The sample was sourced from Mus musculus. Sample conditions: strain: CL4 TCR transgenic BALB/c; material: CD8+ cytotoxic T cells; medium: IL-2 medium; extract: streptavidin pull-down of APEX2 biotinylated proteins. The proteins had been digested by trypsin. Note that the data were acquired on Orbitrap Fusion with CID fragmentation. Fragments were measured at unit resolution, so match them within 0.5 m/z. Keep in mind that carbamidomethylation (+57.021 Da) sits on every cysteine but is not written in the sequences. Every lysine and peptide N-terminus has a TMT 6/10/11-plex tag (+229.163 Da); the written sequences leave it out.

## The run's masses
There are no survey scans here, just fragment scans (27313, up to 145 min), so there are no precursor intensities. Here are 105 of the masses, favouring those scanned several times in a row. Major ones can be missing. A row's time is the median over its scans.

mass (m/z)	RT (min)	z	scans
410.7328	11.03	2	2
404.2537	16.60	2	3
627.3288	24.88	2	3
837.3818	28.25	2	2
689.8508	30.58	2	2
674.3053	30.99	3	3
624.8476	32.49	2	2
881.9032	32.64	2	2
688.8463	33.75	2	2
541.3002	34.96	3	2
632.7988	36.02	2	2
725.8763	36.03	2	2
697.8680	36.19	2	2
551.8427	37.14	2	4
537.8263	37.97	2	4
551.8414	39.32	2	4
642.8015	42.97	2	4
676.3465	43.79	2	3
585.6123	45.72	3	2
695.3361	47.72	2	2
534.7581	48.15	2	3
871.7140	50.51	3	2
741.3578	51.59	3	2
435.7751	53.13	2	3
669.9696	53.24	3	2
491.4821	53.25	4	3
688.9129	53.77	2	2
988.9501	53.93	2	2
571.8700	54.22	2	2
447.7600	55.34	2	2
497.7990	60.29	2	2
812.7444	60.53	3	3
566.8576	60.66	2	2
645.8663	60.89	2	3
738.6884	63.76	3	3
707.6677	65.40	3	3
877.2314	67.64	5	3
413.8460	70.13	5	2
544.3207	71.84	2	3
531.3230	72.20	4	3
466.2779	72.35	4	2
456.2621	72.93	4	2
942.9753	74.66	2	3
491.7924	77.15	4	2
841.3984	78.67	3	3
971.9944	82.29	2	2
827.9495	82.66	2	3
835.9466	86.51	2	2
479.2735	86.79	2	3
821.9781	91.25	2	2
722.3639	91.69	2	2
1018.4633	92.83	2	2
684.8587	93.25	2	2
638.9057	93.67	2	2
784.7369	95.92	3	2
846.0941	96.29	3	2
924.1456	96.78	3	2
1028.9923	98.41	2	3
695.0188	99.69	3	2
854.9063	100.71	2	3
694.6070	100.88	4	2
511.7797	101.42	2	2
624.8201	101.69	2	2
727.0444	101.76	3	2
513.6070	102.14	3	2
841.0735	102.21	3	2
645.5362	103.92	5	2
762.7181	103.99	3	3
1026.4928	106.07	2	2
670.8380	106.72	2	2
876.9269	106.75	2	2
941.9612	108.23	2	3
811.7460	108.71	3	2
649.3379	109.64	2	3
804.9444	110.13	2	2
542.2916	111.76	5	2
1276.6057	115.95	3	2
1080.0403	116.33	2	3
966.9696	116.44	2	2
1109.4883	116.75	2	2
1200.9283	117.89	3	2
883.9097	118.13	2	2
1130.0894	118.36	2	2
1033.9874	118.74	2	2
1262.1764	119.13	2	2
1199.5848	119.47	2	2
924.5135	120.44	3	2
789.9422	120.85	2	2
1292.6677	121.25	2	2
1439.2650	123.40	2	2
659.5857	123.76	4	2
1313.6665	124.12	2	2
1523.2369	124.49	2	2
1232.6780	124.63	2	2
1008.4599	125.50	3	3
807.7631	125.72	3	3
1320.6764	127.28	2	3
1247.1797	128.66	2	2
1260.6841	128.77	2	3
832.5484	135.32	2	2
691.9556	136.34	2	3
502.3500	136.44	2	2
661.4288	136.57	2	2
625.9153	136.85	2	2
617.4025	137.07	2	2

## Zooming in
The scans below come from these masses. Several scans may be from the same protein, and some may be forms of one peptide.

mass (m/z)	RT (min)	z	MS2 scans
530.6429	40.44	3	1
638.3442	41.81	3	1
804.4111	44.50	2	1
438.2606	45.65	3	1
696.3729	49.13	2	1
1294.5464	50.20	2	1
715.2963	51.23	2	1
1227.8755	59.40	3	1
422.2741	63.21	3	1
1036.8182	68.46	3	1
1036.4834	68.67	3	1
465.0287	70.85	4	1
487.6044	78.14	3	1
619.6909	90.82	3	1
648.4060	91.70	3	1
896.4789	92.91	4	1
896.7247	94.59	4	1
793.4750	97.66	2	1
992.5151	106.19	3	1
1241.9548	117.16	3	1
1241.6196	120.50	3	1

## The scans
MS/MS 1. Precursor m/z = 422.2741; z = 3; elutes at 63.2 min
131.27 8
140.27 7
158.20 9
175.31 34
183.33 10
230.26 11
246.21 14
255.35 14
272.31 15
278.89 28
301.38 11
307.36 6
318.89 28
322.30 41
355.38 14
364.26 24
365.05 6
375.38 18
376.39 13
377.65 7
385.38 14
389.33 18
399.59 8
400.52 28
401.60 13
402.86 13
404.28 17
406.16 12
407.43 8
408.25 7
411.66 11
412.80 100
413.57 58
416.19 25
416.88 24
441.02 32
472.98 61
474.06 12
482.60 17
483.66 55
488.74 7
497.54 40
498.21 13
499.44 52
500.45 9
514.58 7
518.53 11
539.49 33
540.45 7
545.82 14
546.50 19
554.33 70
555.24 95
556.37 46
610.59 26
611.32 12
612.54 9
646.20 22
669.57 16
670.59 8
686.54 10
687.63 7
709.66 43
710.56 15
Marked peaks: y1 +R at 175.31 | y2 +P at 272.31 | y3 +L at 385.38 | y4 +N at 499.44 | y6 +PL at 709.66 | y6++ at 355.38 | b1 +A at 301.38 | b2 +V at 400.52 | b3++ +R at 278.89 | b6++ +PLN at 441.02 | b7++ +L at 497.54 | y1-NH3 at 158.20 | y2-NH3 at 255.35 | y4 iso1 at 500.45 | y6 iso1 at 710.56
First choice: AVRPLNLPR
Probability correct: 99%

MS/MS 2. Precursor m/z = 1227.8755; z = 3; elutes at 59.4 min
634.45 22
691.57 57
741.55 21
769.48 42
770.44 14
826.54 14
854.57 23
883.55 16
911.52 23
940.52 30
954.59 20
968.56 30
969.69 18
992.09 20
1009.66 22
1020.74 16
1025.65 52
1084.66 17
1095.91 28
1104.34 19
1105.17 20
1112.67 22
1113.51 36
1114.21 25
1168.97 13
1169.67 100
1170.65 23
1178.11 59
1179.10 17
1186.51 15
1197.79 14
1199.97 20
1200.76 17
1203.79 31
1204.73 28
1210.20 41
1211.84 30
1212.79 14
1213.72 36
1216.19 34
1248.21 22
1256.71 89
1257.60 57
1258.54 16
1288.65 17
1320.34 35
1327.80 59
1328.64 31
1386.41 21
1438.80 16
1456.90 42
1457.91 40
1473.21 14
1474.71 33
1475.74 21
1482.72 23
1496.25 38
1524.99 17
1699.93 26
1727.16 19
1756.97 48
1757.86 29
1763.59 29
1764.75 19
Marked peaks: y5 at 634.45 | y6 +G at 691.57 | y7 +Y at 854.57 | y8 +G at 911.52 | y9 +G at 968.56 | y10 +G at 1025.65 | y11 +S at 1112.67 | y12 +G at 1169.67 | y13 +S at 1256.71 | y14 +A at 1327.80 | y15 +E at 1456.90 | y18 +GGE at 1699.93 | y19 +G at 1756.97 | y26++ at 1197.79 | b7 at 769.48 | b8 +G at 826.54 | b9 +G at 883.55 | b10 +G at 940.52 | b14 at 1288.65 | b16 +GE at 1474.71 | b22++ at 992.09 | b23++ +G at 1020.74 | b25++ +GE at 1113.51 | b26++ +E at 1178.11 | b27++ +A at 1213.72 | b32++ at 1386.41 | b34++ +GY at 1496.25 | b35++ +G at 1524.99 | y15-H2O at 1438.80 | b11-H2O at 1009.66 | b21-H2O++ at 954.59 | b28-H2O++ at 1248.21 | b30-H2O++ at 1320.34 | b12 or y37+++ at 1084.66 | y25++ or b26-H2O++ at 1168.97 | b7 iso1 at 770.44 | y9 iso1 at 969.69 | y12 iso1 at 1170.65 | y13 iso1 at 1257.60 | y14 iso1 at 1328.64 | y15 iso1 at 1457.91 | b16 iso1 at 1475.74 | y19 iso1 at 1757.86
First choice: GGSGGSHGGGSGFGGESGGSYGGGEEASGSGGGYGGGSGK
Probability correct: 99%

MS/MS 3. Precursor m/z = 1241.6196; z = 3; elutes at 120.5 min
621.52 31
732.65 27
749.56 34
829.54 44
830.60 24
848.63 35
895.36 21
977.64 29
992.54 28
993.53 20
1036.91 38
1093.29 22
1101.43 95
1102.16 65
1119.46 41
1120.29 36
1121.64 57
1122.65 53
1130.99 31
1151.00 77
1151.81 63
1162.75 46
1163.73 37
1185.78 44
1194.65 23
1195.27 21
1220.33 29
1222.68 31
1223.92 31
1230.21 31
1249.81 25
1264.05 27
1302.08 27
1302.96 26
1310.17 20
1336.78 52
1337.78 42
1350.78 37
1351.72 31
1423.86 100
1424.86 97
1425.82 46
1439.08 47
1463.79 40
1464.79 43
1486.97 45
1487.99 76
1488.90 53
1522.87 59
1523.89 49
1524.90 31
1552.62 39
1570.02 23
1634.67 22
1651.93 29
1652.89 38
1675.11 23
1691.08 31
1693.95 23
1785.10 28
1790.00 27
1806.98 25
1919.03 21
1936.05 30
Marked peaks: y4 at 621.52 | y5 +Q at 749.56 | y6 +V at 848.63 | y7 +E at 977.64 | y9 +GQ at 1162.75 | y10 +S at 1249.81 | y11 +S at 1336.78 | y12 +S at 1423.86 | y13 +V at 1522.87 | y14 +E at 1651.93 | y15++ +H at 895.36 | y19++ at 1130.99 | y22++ +TQI at 1302.08 | b5 at 829.54 | b6 +Y at 992.54 | b7 +E at 1121.64 | b8 +T at 1222.68 | b9 +Q at 1350.78 | b10 +I at 1463.79 | b15++ at 1036.91 | b16++ +E at 1101.43 | b17++ +V at 1151.00 | b24++ at 1487.99 | b10++ or y5-NH3 at 732.65 | b6 iso1 at 993.53 | y9 iso1 at 1163.73 | y11 iso1 at 1337.78 | b9 iso1 at 1351.72 | y12 iso1 at 1424.86 | b10 iso1 at 1464.79 | y13 iso1 at 1523.89
First choice: DIENQYETQITQIEHEVSSSGQEVQSSAK
Probability correct: 99%

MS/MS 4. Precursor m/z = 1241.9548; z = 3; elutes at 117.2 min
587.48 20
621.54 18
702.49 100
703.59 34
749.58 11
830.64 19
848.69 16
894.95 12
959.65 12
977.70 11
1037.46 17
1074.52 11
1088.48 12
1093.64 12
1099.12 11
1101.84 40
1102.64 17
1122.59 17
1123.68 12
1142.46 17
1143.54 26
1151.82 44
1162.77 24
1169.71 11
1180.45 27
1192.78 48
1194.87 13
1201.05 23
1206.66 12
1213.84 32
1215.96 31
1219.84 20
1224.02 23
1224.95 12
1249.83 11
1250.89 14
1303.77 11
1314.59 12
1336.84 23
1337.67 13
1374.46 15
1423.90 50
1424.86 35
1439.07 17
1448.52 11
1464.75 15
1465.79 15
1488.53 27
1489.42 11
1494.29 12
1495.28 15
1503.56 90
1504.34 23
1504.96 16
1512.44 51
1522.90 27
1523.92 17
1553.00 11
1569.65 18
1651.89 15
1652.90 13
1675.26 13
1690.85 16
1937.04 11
Relative to scan 3, this peptide measures about 1.01 Da heavier. Shared peaks include that scan's y7, y9, y10, y11, y12, y13, y14 and y15++.
Marked peaks: y4 at 621.54 | y5 +Q at 749.58 | y6 +V at 848.69 | y7 +E at 977.70 | y9 +GQ at 1162.77 | y10 +S at 1249.83 | y11 +S at 1336.84 | y12 +S at 1423.90 | y13 +V at 1522.90 | y14 +E at 1651.89 | y15++ +H at 894.95 | y26++ at 1569.65 | b3 +DIE at 587.48 | b4 +N[Deamidated] at 702.49 | b7 +QYE at 1122.59 | b10 +TQI at 1464.75 | b15++ at 1037.46 | b16++ +E at 1101.84 | b18++ +VS at 1194.87 | b22++ at 1374.46 | b24++ +EV at 1488.53 | b28++ at 1675.26 | y13-H2O at 1504.96 | b8-NH3 at 1206.66 | b5 or y6-H2O at 830.64 | b23++ or y24-H2O++ at 1439.07 | b4 iso1 at 703.59 | b7 iso1 at 1123.68 | y11 iso1 at 1337.67 | y12 iso1 at 1424.86 | b10 iso1 at 1465.79 | y13 iso1 at 1523.92 | y14 iso1 at 1652.90
First choice: DIEN[Deamidated]QYETQITQIEHEVSSSGQEVQSSAK
Probability correct: 90%
Lower-ranked matches: DIENQ[Deamidated]YETQITQIEHEVSSSGQEVQSSAK, probability 5%
Same sequence; the site is what is uncertain.

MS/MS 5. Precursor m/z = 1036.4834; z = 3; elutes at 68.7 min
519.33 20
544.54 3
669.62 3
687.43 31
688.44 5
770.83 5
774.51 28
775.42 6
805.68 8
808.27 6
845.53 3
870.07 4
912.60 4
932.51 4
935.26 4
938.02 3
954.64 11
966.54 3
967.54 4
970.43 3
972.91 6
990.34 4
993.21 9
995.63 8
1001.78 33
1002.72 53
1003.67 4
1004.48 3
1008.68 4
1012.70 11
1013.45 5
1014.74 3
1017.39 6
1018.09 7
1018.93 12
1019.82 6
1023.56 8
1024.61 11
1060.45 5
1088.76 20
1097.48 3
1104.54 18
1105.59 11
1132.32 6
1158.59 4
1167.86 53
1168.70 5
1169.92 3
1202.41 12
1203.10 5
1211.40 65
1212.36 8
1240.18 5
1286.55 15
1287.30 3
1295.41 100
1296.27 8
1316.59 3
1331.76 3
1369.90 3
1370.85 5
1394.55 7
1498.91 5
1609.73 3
Marked peaks: y5 at 519.33 | y7 +PA at 687.43 | y8 +S at 774.51 | y9 +A at 845.53 | y10 +S at 932.51 | y12 +N[Deamidated]G at 1104.54 | y17 at 1609.73 | y17++ at 805.68 | y18++ +E at 870.07 | y21++ +SAE at 1013.45 | b4 at 544.54 | b12 at 1369.90 | b13 +E at 1498.91 | b18++ at 1002.72 | b20++ +N[Deamidated]G at 1088.76 | b21++ +S at 1132.32 | b22++ +A at 1167.86 | b23++ +S at 1211.40 | b25++ +PA at 1295.41 | b23-H2O++ at 1202.41 | b25-H2O++ or b25-NH3++ at 1286.55 | y7 iso1 at 688.44 | y8 iso1 at 775.42 | y12 iso1 at 1105.59
First choice: GVGTPEPTNSAEEPEHAAN[Deamidated]GSASPAPTQSS
Probability correct: 85%

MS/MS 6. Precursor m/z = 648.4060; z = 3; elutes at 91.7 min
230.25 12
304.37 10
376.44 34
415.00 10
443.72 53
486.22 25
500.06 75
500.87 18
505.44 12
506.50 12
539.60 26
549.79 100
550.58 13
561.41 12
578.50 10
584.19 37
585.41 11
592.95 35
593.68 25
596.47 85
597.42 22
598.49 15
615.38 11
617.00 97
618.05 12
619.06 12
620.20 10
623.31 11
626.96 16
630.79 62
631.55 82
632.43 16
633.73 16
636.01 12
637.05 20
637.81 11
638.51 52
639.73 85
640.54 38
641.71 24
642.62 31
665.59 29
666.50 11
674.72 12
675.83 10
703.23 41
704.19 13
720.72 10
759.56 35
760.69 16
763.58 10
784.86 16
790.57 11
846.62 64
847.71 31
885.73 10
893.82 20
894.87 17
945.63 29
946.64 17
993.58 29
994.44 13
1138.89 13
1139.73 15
Marked peaks: y1 +K at 376.44 | y2 +Y at 539.60 | y3 +G at 596.47 | y4 +Y at 759.56 | y5 +S at 846.62 | y6 +V at 945.63 | b4++ at 415.00 | b5 +G at 885.73 | b5++ at 443.72 | b6++ +I at 500.06 | b7++ +V at 549.79 | b8++ +S at 592.95 | b9++ +Y at 674.72 | b10++ +G at 703.23 | b11++ +Y at 784.86 | y3-H2O at 578.50 | b8-H2O++ at 584.19 | b9-H2O++ at 665.59 | p-H2O+++ at 642.62 | y3 iso1 at 597.42 | y4 iso1 at 760.69 | y5 iso1 at 847.71 | y6 iso1 at 946.64
First choice: KVAAGIVSYGYK
Probability correct: 99%

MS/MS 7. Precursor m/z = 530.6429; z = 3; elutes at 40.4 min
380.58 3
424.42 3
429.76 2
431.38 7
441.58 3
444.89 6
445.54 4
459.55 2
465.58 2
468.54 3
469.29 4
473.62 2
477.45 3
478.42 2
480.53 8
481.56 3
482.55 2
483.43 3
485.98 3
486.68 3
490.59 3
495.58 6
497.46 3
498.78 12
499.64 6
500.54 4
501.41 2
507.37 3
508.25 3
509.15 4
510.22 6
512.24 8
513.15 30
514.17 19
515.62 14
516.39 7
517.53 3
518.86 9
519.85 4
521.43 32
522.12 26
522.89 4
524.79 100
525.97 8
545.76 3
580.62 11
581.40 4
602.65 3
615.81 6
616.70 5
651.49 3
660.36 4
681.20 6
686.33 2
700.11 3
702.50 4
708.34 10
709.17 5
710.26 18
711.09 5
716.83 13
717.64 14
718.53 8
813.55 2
Marked peaks: b7++ at 580.62 | b10++ +AAN at 708.34 | p-H2O+++ at 524.79
First choice: TKAEAAEAANR
Probability correct: 90%

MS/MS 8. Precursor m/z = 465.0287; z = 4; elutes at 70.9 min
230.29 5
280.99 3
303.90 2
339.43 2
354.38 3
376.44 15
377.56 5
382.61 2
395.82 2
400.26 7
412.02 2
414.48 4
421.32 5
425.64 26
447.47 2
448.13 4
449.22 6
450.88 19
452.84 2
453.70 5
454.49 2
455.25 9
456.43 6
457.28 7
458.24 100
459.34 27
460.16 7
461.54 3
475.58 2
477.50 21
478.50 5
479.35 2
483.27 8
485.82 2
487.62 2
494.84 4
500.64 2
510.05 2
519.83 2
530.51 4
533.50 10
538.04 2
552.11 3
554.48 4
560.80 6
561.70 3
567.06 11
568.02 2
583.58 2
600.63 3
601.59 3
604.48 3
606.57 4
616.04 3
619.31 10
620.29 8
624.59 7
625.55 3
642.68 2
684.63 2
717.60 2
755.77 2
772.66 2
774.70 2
Marked peaks: nothing assigned
First choice: no confident match

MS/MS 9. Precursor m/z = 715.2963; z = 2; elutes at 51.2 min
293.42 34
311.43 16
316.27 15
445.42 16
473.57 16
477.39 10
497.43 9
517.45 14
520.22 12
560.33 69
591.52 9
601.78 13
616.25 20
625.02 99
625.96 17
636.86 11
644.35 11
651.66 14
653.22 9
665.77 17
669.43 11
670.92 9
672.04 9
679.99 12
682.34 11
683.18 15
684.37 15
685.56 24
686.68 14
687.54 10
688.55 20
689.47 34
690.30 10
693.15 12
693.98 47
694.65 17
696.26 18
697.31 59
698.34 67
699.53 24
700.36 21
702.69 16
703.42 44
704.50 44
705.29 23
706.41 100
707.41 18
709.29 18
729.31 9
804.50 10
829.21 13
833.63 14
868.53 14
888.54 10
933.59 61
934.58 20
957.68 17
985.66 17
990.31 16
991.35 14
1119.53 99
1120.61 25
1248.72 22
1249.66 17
Marked peaks: y2 +EY at 311.43 | y4 +GE at 497.43 | b3 +SAE at 517.45 | b5 +GD at 689.47 | b6 +D at 804.50 | b7 +E at 933.59 | b9 +GE at 1119.53 | b10 +E at 1248.72 | p-H2O++ at 706.41 | b5 iso1 at 690.30 | b7 iso1 at 934.58 | b9 iso1 at 1120.61 | b10 iso1 at 1249.66
First choice: SAEGDDEGEEY
Probability correct: 99%

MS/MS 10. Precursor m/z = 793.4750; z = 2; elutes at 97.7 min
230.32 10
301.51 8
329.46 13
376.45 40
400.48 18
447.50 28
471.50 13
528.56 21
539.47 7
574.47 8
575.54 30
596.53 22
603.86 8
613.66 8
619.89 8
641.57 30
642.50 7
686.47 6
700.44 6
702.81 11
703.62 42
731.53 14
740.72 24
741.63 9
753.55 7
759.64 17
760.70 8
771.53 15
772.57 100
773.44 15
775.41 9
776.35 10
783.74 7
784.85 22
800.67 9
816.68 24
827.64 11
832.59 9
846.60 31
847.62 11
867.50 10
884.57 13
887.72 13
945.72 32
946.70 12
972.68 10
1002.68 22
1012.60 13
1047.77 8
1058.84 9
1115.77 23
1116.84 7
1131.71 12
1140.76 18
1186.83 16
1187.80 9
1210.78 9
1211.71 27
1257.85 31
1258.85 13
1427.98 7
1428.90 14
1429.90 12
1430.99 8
Relative to scan 6, the neutral mass is about 357.26 Da lighter. The peaks in common include that scan's y1, y2, y3, y4, y5 and y6. Moved by the same mass: that scan's b5 to 528.56 (b4 here).
Marked peaks: y1 +K at 376.45 | y2 +Y at 539.47 | y3 +G at 596.53 | y4 +Y at 759.64 | y5 +S at 846.60 | y6 +V at 945.72 | y7 +I at 1058.84 | y8 +G at 1115.77 | y9 +A at 1186.83 | y10 +A at 1257.85 | b1 +V at 329.46 | b2 +A at 400.48 | b3 +A at 471.50 | b4 +G at 528.56 | b5 +I at 641.57 | b6 +V at 740.72 | b7 +S at 827.64 | b9 +YG at 1047.77 | b10 +Y at 1210.78 | b8-H2O at 972.68 | a1 at 301.51 | a5 at 613.66 | p-H2O++ at 784.85 | b5 iso1 at 642.50 | b6 iso1 at 741.63 | y4 iso1 at 760.70 | y5 iso1 at 847.62 | y6 iso1 at 946.70 | y8 iso1 at 1116.84 | y9 iso1 at 1187.80 | y10 iso1 at 1258.85
First choice: VAAGIVSYGYK
Probability correct: 99%

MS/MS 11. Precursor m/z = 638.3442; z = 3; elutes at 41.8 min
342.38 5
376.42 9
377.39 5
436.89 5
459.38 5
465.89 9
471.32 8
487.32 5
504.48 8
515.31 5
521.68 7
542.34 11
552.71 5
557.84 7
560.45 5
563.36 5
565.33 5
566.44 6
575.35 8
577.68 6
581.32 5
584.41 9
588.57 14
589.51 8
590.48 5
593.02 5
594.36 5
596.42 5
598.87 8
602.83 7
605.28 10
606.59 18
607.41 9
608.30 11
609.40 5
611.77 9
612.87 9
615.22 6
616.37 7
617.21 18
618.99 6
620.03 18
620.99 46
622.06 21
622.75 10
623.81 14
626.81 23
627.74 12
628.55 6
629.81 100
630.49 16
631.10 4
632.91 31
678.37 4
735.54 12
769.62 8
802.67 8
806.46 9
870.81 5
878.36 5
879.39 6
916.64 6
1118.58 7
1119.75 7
Marked peaks: y1 +K at 376.42 | y2 +Q at 504.48 | y2-NH3 at 487.32
First choice: EGEEQLQTQHQK
Probability correct: 40%

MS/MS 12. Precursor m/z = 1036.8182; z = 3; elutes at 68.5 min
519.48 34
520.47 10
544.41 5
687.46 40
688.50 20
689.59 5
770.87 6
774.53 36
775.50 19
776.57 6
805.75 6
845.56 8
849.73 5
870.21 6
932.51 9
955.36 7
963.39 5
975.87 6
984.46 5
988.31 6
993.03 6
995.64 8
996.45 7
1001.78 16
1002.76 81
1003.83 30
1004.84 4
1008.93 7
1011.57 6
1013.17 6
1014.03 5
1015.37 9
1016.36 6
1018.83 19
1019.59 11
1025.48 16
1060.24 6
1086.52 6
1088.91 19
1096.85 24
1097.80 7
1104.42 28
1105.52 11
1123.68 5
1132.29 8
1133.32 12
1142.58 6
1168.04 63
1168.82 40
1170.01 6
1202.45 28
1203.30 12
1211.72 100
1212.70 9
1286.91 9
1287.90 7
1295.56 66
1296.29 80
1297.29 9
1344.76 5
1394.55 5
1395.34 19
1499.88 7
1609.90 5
Marked peaks: y5 at 519.48 | y7 +PA at 687.46 | y8 +S at 774.53 | y9 +A at 845.56 | y10 +S at 932.51 | y12 +N[Deamidated]G at 1104.42 | y17 at 1609.90 | y17++ at 805.75 | y18++ +E at 870.21 | b4 at 544.41 | b18++ at 1002.76 | b19++ +N[Deamidated] at 1060.24 | b20++ +G at 1088.91 | b21++ +S at 1132.29 | b22++ +A at 1168.04 | b25++ +SPA at 1295.56 | b27++ +PT at 1394.55 | y12-H2O at 1086.52 | b7-H2O at 849.73 | b23-H2O++ at 1202.45 | y5 iso1 at 520.47 | y7 iso1 at 688.50 | y8 iso1 at 775.50 | y12 iso1 at 1105.52
First choice: GVGTPEPTNSAEEPEHAAN[Deamidated]GSASPAPTQSS isolated at M+1
Probability correct: 40%
Lower-ranked matches: GVGTPEPTN[Deamidated]SAEEPEHAANGSASPAPTQSS isolated at M+1, probability 5%

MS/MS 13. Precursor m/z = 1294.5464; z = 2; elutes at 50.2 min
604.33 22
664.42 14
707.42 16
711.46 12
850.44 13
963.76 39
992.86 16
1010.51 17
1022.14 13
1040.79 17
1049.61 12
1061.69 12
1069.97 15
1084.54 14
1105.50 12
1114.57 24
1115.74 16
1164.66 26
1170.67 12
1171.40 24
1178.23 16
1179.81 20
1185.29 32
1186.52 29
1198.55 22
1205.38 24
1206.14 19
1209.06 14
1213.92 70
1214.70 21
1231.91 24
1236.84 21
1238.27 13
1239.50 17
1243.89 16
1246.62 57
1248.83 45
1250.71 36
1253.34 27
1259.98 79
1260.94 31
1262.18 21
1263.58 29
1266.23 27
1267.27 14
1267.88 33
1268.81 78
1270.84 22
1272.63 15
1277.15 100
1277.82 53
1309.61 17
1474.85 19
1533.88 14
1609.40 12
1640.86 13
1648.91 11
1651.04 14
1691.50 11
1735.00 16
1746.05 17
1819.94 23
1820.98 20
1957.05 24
Marked peaks: y13 at 1114.57 | y14 +E at 1243.89 | y19 at 1648.91 | y22 +GGG at 1819.94 | y23 +H at 1957.05 | b12 at 1084.54 | b13 +F at 1231.91 | b16 +GGE at 1474.85 | b21++ at 963.76 | b26++ at 1178.23 | b14-H2O at 1270.84 | a20 at 1735.00 | b27++ or b13-H2O at 1213.92 | y13 iso1 at 1115.74 | y22 iso1 at 1820.98
First choice: GGSGGSHGGGSGFGGESGGSYGGGEEASG
Probability correct: 85%

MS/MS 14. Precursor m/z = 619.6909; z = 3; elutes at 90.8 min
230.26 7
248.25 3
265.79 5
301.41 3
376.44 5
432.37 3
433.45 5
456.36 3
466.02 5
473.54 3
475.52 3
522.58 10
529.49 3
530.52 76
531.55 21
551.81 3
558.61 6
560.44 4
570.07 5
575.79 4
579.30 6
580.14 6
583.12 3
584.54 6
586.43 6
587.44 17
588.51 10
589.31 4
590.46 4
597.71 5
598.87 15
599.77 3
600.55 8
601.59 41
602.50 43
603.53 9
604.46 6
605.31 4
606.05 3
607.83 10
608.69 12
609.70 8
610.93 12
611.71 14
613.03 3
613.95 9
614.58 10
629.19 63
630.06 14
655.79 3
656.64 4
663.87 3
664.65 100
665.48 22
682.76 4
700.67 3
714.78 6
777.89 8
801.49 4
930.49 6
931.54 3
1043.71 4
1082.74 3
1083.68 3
Marked peaks: y1 +K at 376.44 | y2 +G at 433.45 | y3 +P at 530.52 | y4 +A at 601.59 | y5 +V at 700.67 | b6 at 801.49 | b7 +E at 930.49 | b7++ at 466.02 | b8 +I at 1043.71 | b8++ at 522.58 | b10++ +NV at 629.19 | b11++ +A at 664.65 | y4-NH3 at 584.54 | p-H2O+++ at 613.95 | y3 iso1 at 531.55 | b7 iso1 at 931.54
First choice: SGDVNVEINVAPGK
Probability correct: 99%

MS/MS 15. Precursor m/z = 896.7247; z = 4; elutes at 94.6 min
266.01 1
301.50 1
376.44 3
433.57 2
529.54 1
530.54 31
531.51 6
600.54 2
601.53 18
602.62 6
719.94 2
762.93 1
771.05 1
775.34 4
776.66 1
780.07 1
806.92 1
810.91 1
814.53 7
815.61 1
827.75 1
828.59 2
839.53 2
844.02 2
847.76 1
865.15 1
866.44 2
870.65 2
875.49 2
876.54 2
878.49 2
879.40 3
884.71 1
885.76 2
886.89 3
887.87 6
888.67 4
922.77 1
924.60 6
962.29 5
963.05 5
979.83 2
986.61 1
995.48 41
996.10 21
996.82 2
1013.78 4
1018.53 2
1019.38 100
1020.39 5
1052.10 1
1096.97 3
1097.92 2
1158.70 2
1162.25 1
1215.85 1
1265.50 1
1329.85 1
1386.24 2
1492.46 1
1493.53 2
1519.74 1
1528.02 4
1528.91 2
Marked peaks: y1 +K at 376.44 | y3 +PG at 530.54 | y4 +A at 601.53 | b3 +N[Deamidated]HK at 839.53 | b20+++ at 886.89 | b21+++ +I at 924.60 | b23+++ +NV at 995.48 | b24++ +A at 1528.02 | b14-H2O++ at 1013.78 | y3 iso1 at 531.51 | y4 iso1 at 602.62
First choice: N[Deamidated]HKEEMSQLTGQNSGDVNVEINVAPGK
Probability correct: 35%
Lower-ranked matches: NHKEEMSQLTGQN[Deamidated]SGDVNVEINVAPGK, probability 20%; NHKEEMSQLTGQNSGDVN[Deamidated]VEINVAPGK, probability 15%; NHKEEMSQLTGQ[Deamidated]NSGDVNVEINVAPGK, probability 5%
Same sequence; the site is what is uncertain.

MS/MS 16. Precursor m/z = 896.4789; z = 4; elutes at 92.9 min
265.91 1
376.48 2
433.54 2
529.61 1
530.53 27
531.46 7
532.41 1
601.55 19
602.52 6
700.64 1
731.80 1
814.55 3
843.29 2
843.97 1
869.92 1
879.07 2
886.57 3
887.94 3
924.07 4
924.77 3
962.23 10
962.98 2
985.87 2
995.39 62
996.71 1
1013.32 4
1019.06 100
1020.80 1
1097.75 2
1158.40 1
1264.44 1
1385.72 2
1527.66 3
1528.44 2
Compared with scan 14, this peptide measures about 1725.84 Da heavier. The peaks in common include that scan's y1, y3, y4 and y5. Shifted by that mass, divided by the ion's charge: that scan's b11++ to 1527.66 (b24++ here).
Marked peaks: y1 +K at 376.48 | y3 +PG at 530.53 | y4 +A at 601.55 | y5 +V at 700.64 | b20+++ at 886.57 | b21+++ +I at 924.07 | b22+++ +N at 962.23 | b24++ +VA at 1527.66 | y3 iso1 at 531.46 | y4 iso1 at 602.52
First choice: NHKEEMSQLTGQNSGDVNVEINVAPGK
Probability correct: 90%

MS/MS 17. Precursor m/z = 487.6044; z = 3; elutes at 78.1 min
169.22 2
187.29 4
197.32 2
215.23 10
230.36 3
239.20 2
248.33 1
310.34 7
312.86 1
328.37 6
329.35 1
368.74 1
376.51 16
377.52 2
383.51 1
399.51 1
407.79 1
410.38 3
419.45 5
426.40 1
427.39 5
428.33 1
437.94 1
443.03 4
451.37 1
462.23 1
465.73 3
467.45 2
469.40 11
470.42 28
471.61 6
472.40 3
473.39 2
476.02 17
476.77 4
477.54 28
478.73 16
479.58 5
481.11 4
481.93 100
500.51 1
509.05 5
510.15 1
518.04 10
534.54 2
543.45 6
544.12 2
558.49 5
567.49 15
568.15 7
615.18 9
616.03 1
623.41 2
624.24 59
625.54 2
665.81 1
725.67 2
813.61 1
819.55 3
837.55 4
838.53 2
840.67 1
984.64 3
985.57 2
Marked peaks: y1 +K at 376.51 | y2 +T at 477.54 | y3 +F at 624.24 | b5 at 837.55 | b5++ at 419.45 | b6 +F at 984.64 | b7++ +T at 543.45 | b5-H2O at 819.55 | b5-H2O++ at 410.38 | b7-H2O++ at 534.54 | p-H2O+++ at 481.93 | y1 iso1 at 377.52 | b5 iso1 at 838.53 | b6 iso1 at 985.57
First choice: DPMYTFTK
Probability correct: 40%

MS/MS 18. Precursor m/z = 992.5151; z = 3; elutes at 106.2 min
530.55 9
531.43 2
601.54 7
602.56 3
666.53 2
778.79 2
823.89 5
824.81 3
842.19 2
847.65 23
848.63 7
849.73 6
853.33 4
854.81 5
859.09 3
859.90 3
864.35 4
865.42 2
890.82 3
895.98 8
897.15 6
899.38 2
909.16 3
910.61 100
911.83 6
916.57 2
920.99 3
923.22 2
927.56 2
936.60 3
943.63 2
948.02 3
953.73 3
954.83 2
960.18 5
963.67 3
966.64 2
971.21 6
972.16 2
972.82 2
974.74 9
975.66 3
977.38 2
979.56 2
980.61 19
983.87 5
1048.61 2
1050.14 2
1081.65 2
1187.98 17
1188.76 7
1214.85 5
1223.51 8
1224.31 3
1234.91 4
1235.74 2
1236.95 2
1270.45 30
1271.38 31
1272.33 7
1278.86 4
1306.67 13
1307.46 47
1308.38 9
Marked peaks: y3 +PGK at 530.55 | y7 at 927.56 | b7 at 1048.61 | b15++ at 910.61 | b20++ at 1187.98 | b22++ +AP at 1271.38 | y3 iso1 at 531.43
First choice: EEMSQLTGQNSGDVNVEINVAPGK isolated at M+1
Probability correct: 40%
Lower-ranked matches: EEMSQLTGQNSGDVN[Deamidated]VEINVAPGK, probability 10%

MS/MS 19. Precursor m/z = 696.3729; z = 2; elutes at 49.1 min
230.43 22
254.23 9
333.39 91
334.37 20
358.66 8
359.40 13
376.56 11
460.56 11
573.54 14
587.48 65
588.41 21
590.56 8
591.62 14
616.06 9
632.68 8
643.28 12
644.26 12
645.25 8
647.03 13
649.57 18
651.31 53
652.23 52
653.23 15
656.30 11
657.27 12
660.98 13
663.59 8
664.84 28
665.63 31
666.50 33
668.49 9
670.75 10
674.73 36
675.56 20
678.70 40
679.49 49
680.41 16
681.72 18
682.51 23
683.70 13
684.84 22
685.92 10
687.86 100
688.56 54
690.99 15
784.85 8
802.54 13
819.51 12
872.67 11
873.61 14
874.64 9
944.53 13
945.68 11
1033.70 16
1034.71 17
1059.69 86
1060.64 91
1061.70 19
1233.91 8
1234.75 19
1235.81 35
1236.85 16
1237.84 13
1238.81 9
Marked peaks: y3 +GTR at 333.39 | y8 at 819.51 | y10 +TL at 1033.70 | b1 +E at 359.40 | b3 +TL at 573.54 | b5 +QT at 802.54 | b6 +A at 873.61 | b7 +A at 944.53 | b8 +D at 1059.69 | p-H2O++ at 687.86 | b6 iso1 at 874.64
First choice: ETLQTAADGTR
Probability correct: 99%

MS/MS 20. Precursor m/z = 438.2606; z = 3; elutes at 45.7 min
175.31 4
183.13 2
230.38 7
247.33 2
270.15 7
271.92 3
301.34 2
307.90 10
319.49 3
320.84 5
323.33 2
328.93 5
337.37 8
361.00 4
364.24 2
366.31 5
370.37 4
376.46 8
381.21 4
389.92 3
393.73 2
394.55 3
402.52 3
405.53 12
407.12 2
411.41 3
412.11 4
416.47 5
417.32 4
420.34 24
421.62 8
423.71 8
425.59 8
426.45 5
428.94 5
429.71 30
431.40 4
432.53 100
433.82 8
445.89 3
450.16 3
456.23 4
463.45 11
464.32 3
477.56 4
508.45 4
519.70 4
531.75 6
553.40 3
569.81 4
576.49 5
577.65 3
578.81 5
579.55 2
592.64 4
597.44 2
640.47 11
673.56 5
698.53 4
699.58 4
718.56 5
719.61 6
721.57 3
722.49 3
Marked peaks: y1 +K at 376.46 | y2 +S at 463.45 | y3 +L at 576.49 | y4 +P at 673.56 | y4++ at 337.37 | b3 +EGH at 553.40 | b4 +S at 640.47 | p-H2O+++ at 432.53 | y2 iso1 at 464.32
First choice: EGHSPLSK
Probability correct: 98%

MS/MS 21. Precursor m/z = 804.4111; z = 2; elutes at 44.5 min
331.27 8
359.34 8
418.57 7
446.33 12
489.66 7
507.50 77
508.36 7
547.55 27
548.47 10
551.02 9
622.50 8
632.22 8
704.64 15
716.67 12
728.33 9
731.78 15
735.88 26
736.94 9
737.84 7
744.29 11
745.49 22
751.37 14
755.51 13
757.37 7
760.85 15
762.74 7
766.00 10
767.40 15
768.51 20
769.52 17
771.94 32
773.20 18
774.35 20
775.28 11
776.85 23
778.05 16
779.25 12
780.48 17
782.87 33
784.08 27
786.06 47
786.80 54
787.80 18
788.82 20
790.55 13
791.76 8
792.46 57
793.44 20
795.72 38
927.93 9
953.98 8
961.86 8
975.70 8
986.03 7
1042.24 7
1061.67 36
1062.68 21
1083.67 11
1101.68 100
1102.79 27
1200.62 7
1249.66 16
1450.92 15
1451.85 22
Marked peaks: y5 at 507.50 | y6 +D at 622.50 | y10 at 1061.67 | y12 +ST at 1249.66 | b1 +E at 359.34 | b2 +S at 446.33 | b3 +T at 547.55 | b8 at 1101.68 | b5-NH3 at 755.51 | b8-H2O at 1083.67 | a1 at 331.27 | a2 at 418.57 | p-H2O++ at 795.72 | y5 iso1 at 508.36 | b3 iso1 at 548.47 | y10 iso1 at 1062.68 | b8 iso1 at 1102.79
First choice: ESTPQTLDSSASR
Probability correct: 95%

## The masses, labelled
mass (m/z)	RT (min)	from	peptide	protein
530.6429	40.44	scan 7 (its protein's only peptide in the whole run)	TKAEAAEAANR	Gbp2 (rests on one peptide)
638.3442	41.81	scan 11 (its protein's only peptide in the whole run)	EGEEQLQTQHQK (only a guess)	Polr2b, if the peptide is right (rests on one peptide)
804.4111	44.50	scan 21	ESTPQTLDSSASR	Mki67
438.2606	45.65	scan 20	EGHSPLSK	Mki67
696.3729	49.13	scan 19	ETLQTAADGTR	Mki67
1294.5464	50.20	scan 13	GGSGGSHGGGSGFGGESGGSYGGGEEASG	KRT9 of Homo sapiens (or a close relative), a contaminant
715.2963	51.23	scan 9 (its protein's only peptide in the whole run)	SAEGDDEGEEY	Tuba1c (rests on one peptide)
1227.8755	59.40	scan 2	GGSGGSHGGGSGFGGESGGSYGGGEEASGSGGGYGGGSGK	KRT9 of Homo sapiens (or a close relative), a contaminant
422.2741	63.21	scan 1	AVRPLNLPR	Gzmb (or a close relative)
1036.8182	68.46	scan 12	GVGTPEPTNSAEEPEHAAN[Deamidated]GSASPAPTQSS isolated at M+1 (only a guess)	Ptprc, if the peptide is right
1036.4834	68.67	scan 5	GVGTPEPTNSAEEPEHAAN[Deamidated]GSASPAPTQSS	Ptprc
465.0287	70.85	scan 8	not assigned	-
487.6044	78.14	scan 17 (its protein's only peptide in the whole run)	DPMYTFTK (only a guess)	Ptprq, if the peptide is right (rests on one peptide)
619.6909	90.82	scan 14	SGDVNVEINVAPGK	KRT9 of Homo sapiens (or a close relative), a contaminant
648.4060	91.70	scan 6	KVAAGIVSYGYK	Gzmb
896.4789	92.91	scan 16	NHKEEMSQLTGQNSGDVNVEINVAPGK	KRT9 of Homo sapiens (or a close relative), a contaminant
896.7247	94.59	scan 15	N[Deamidated]HKEEMSQLTGQNSGDVNVEINVAPGK (only a guess)	KRT9 of Homo sapiens (or a close relative), a contaminant, if the peptide is right
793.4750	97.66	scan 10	VAAGIVSYGYK	Gzmb
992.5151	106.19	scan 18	EEMSQLTGQNSGDVNVEINVAPGK isolated at M+1 (only a guess)	KRT9 of Homo sapiens (or a close relative), a contaminant, if the peptide is right
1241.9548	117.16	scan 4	DIEN[Deamidated]QYETQITQIEHEVSSSGQEVQSSAK (site uncertain)	KRT9 of Homo sapiens (or a close relative), a contaminant
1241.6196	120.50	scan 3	DIENQYETQITQIEHEVSSSGQEVQSSAK	KRT9 of Homo sapiens (or a close relative), a contaminant

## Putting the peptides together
- Scans 1, 6 and 10: 3 peptides of Granzyme B(G,H) (Gzmb, P04187). These scans cover residues 123-131 and 211-222 of its 247 residues. 1 of the peptides could also come from a close relative.
- Scans 2, 3, 4, 13, 14 and 16: 5 peptides of Keratin, type I cytoskeletal 9 (KRT9, P35527, Homo sapiens), a common contaminant. These scans cover residues 291-317, 340-368 and 580-619 of its 623 residues. Scans 15 and 18 may belong here too.
- Scans 19, 20 and 21: 3 peptides of Proliferation marker protein Ki-67 (Mki67, E9PVX6). These scans cover residues 1647-1657, 1764-1776 and 2330-2337 of its 3177 residues.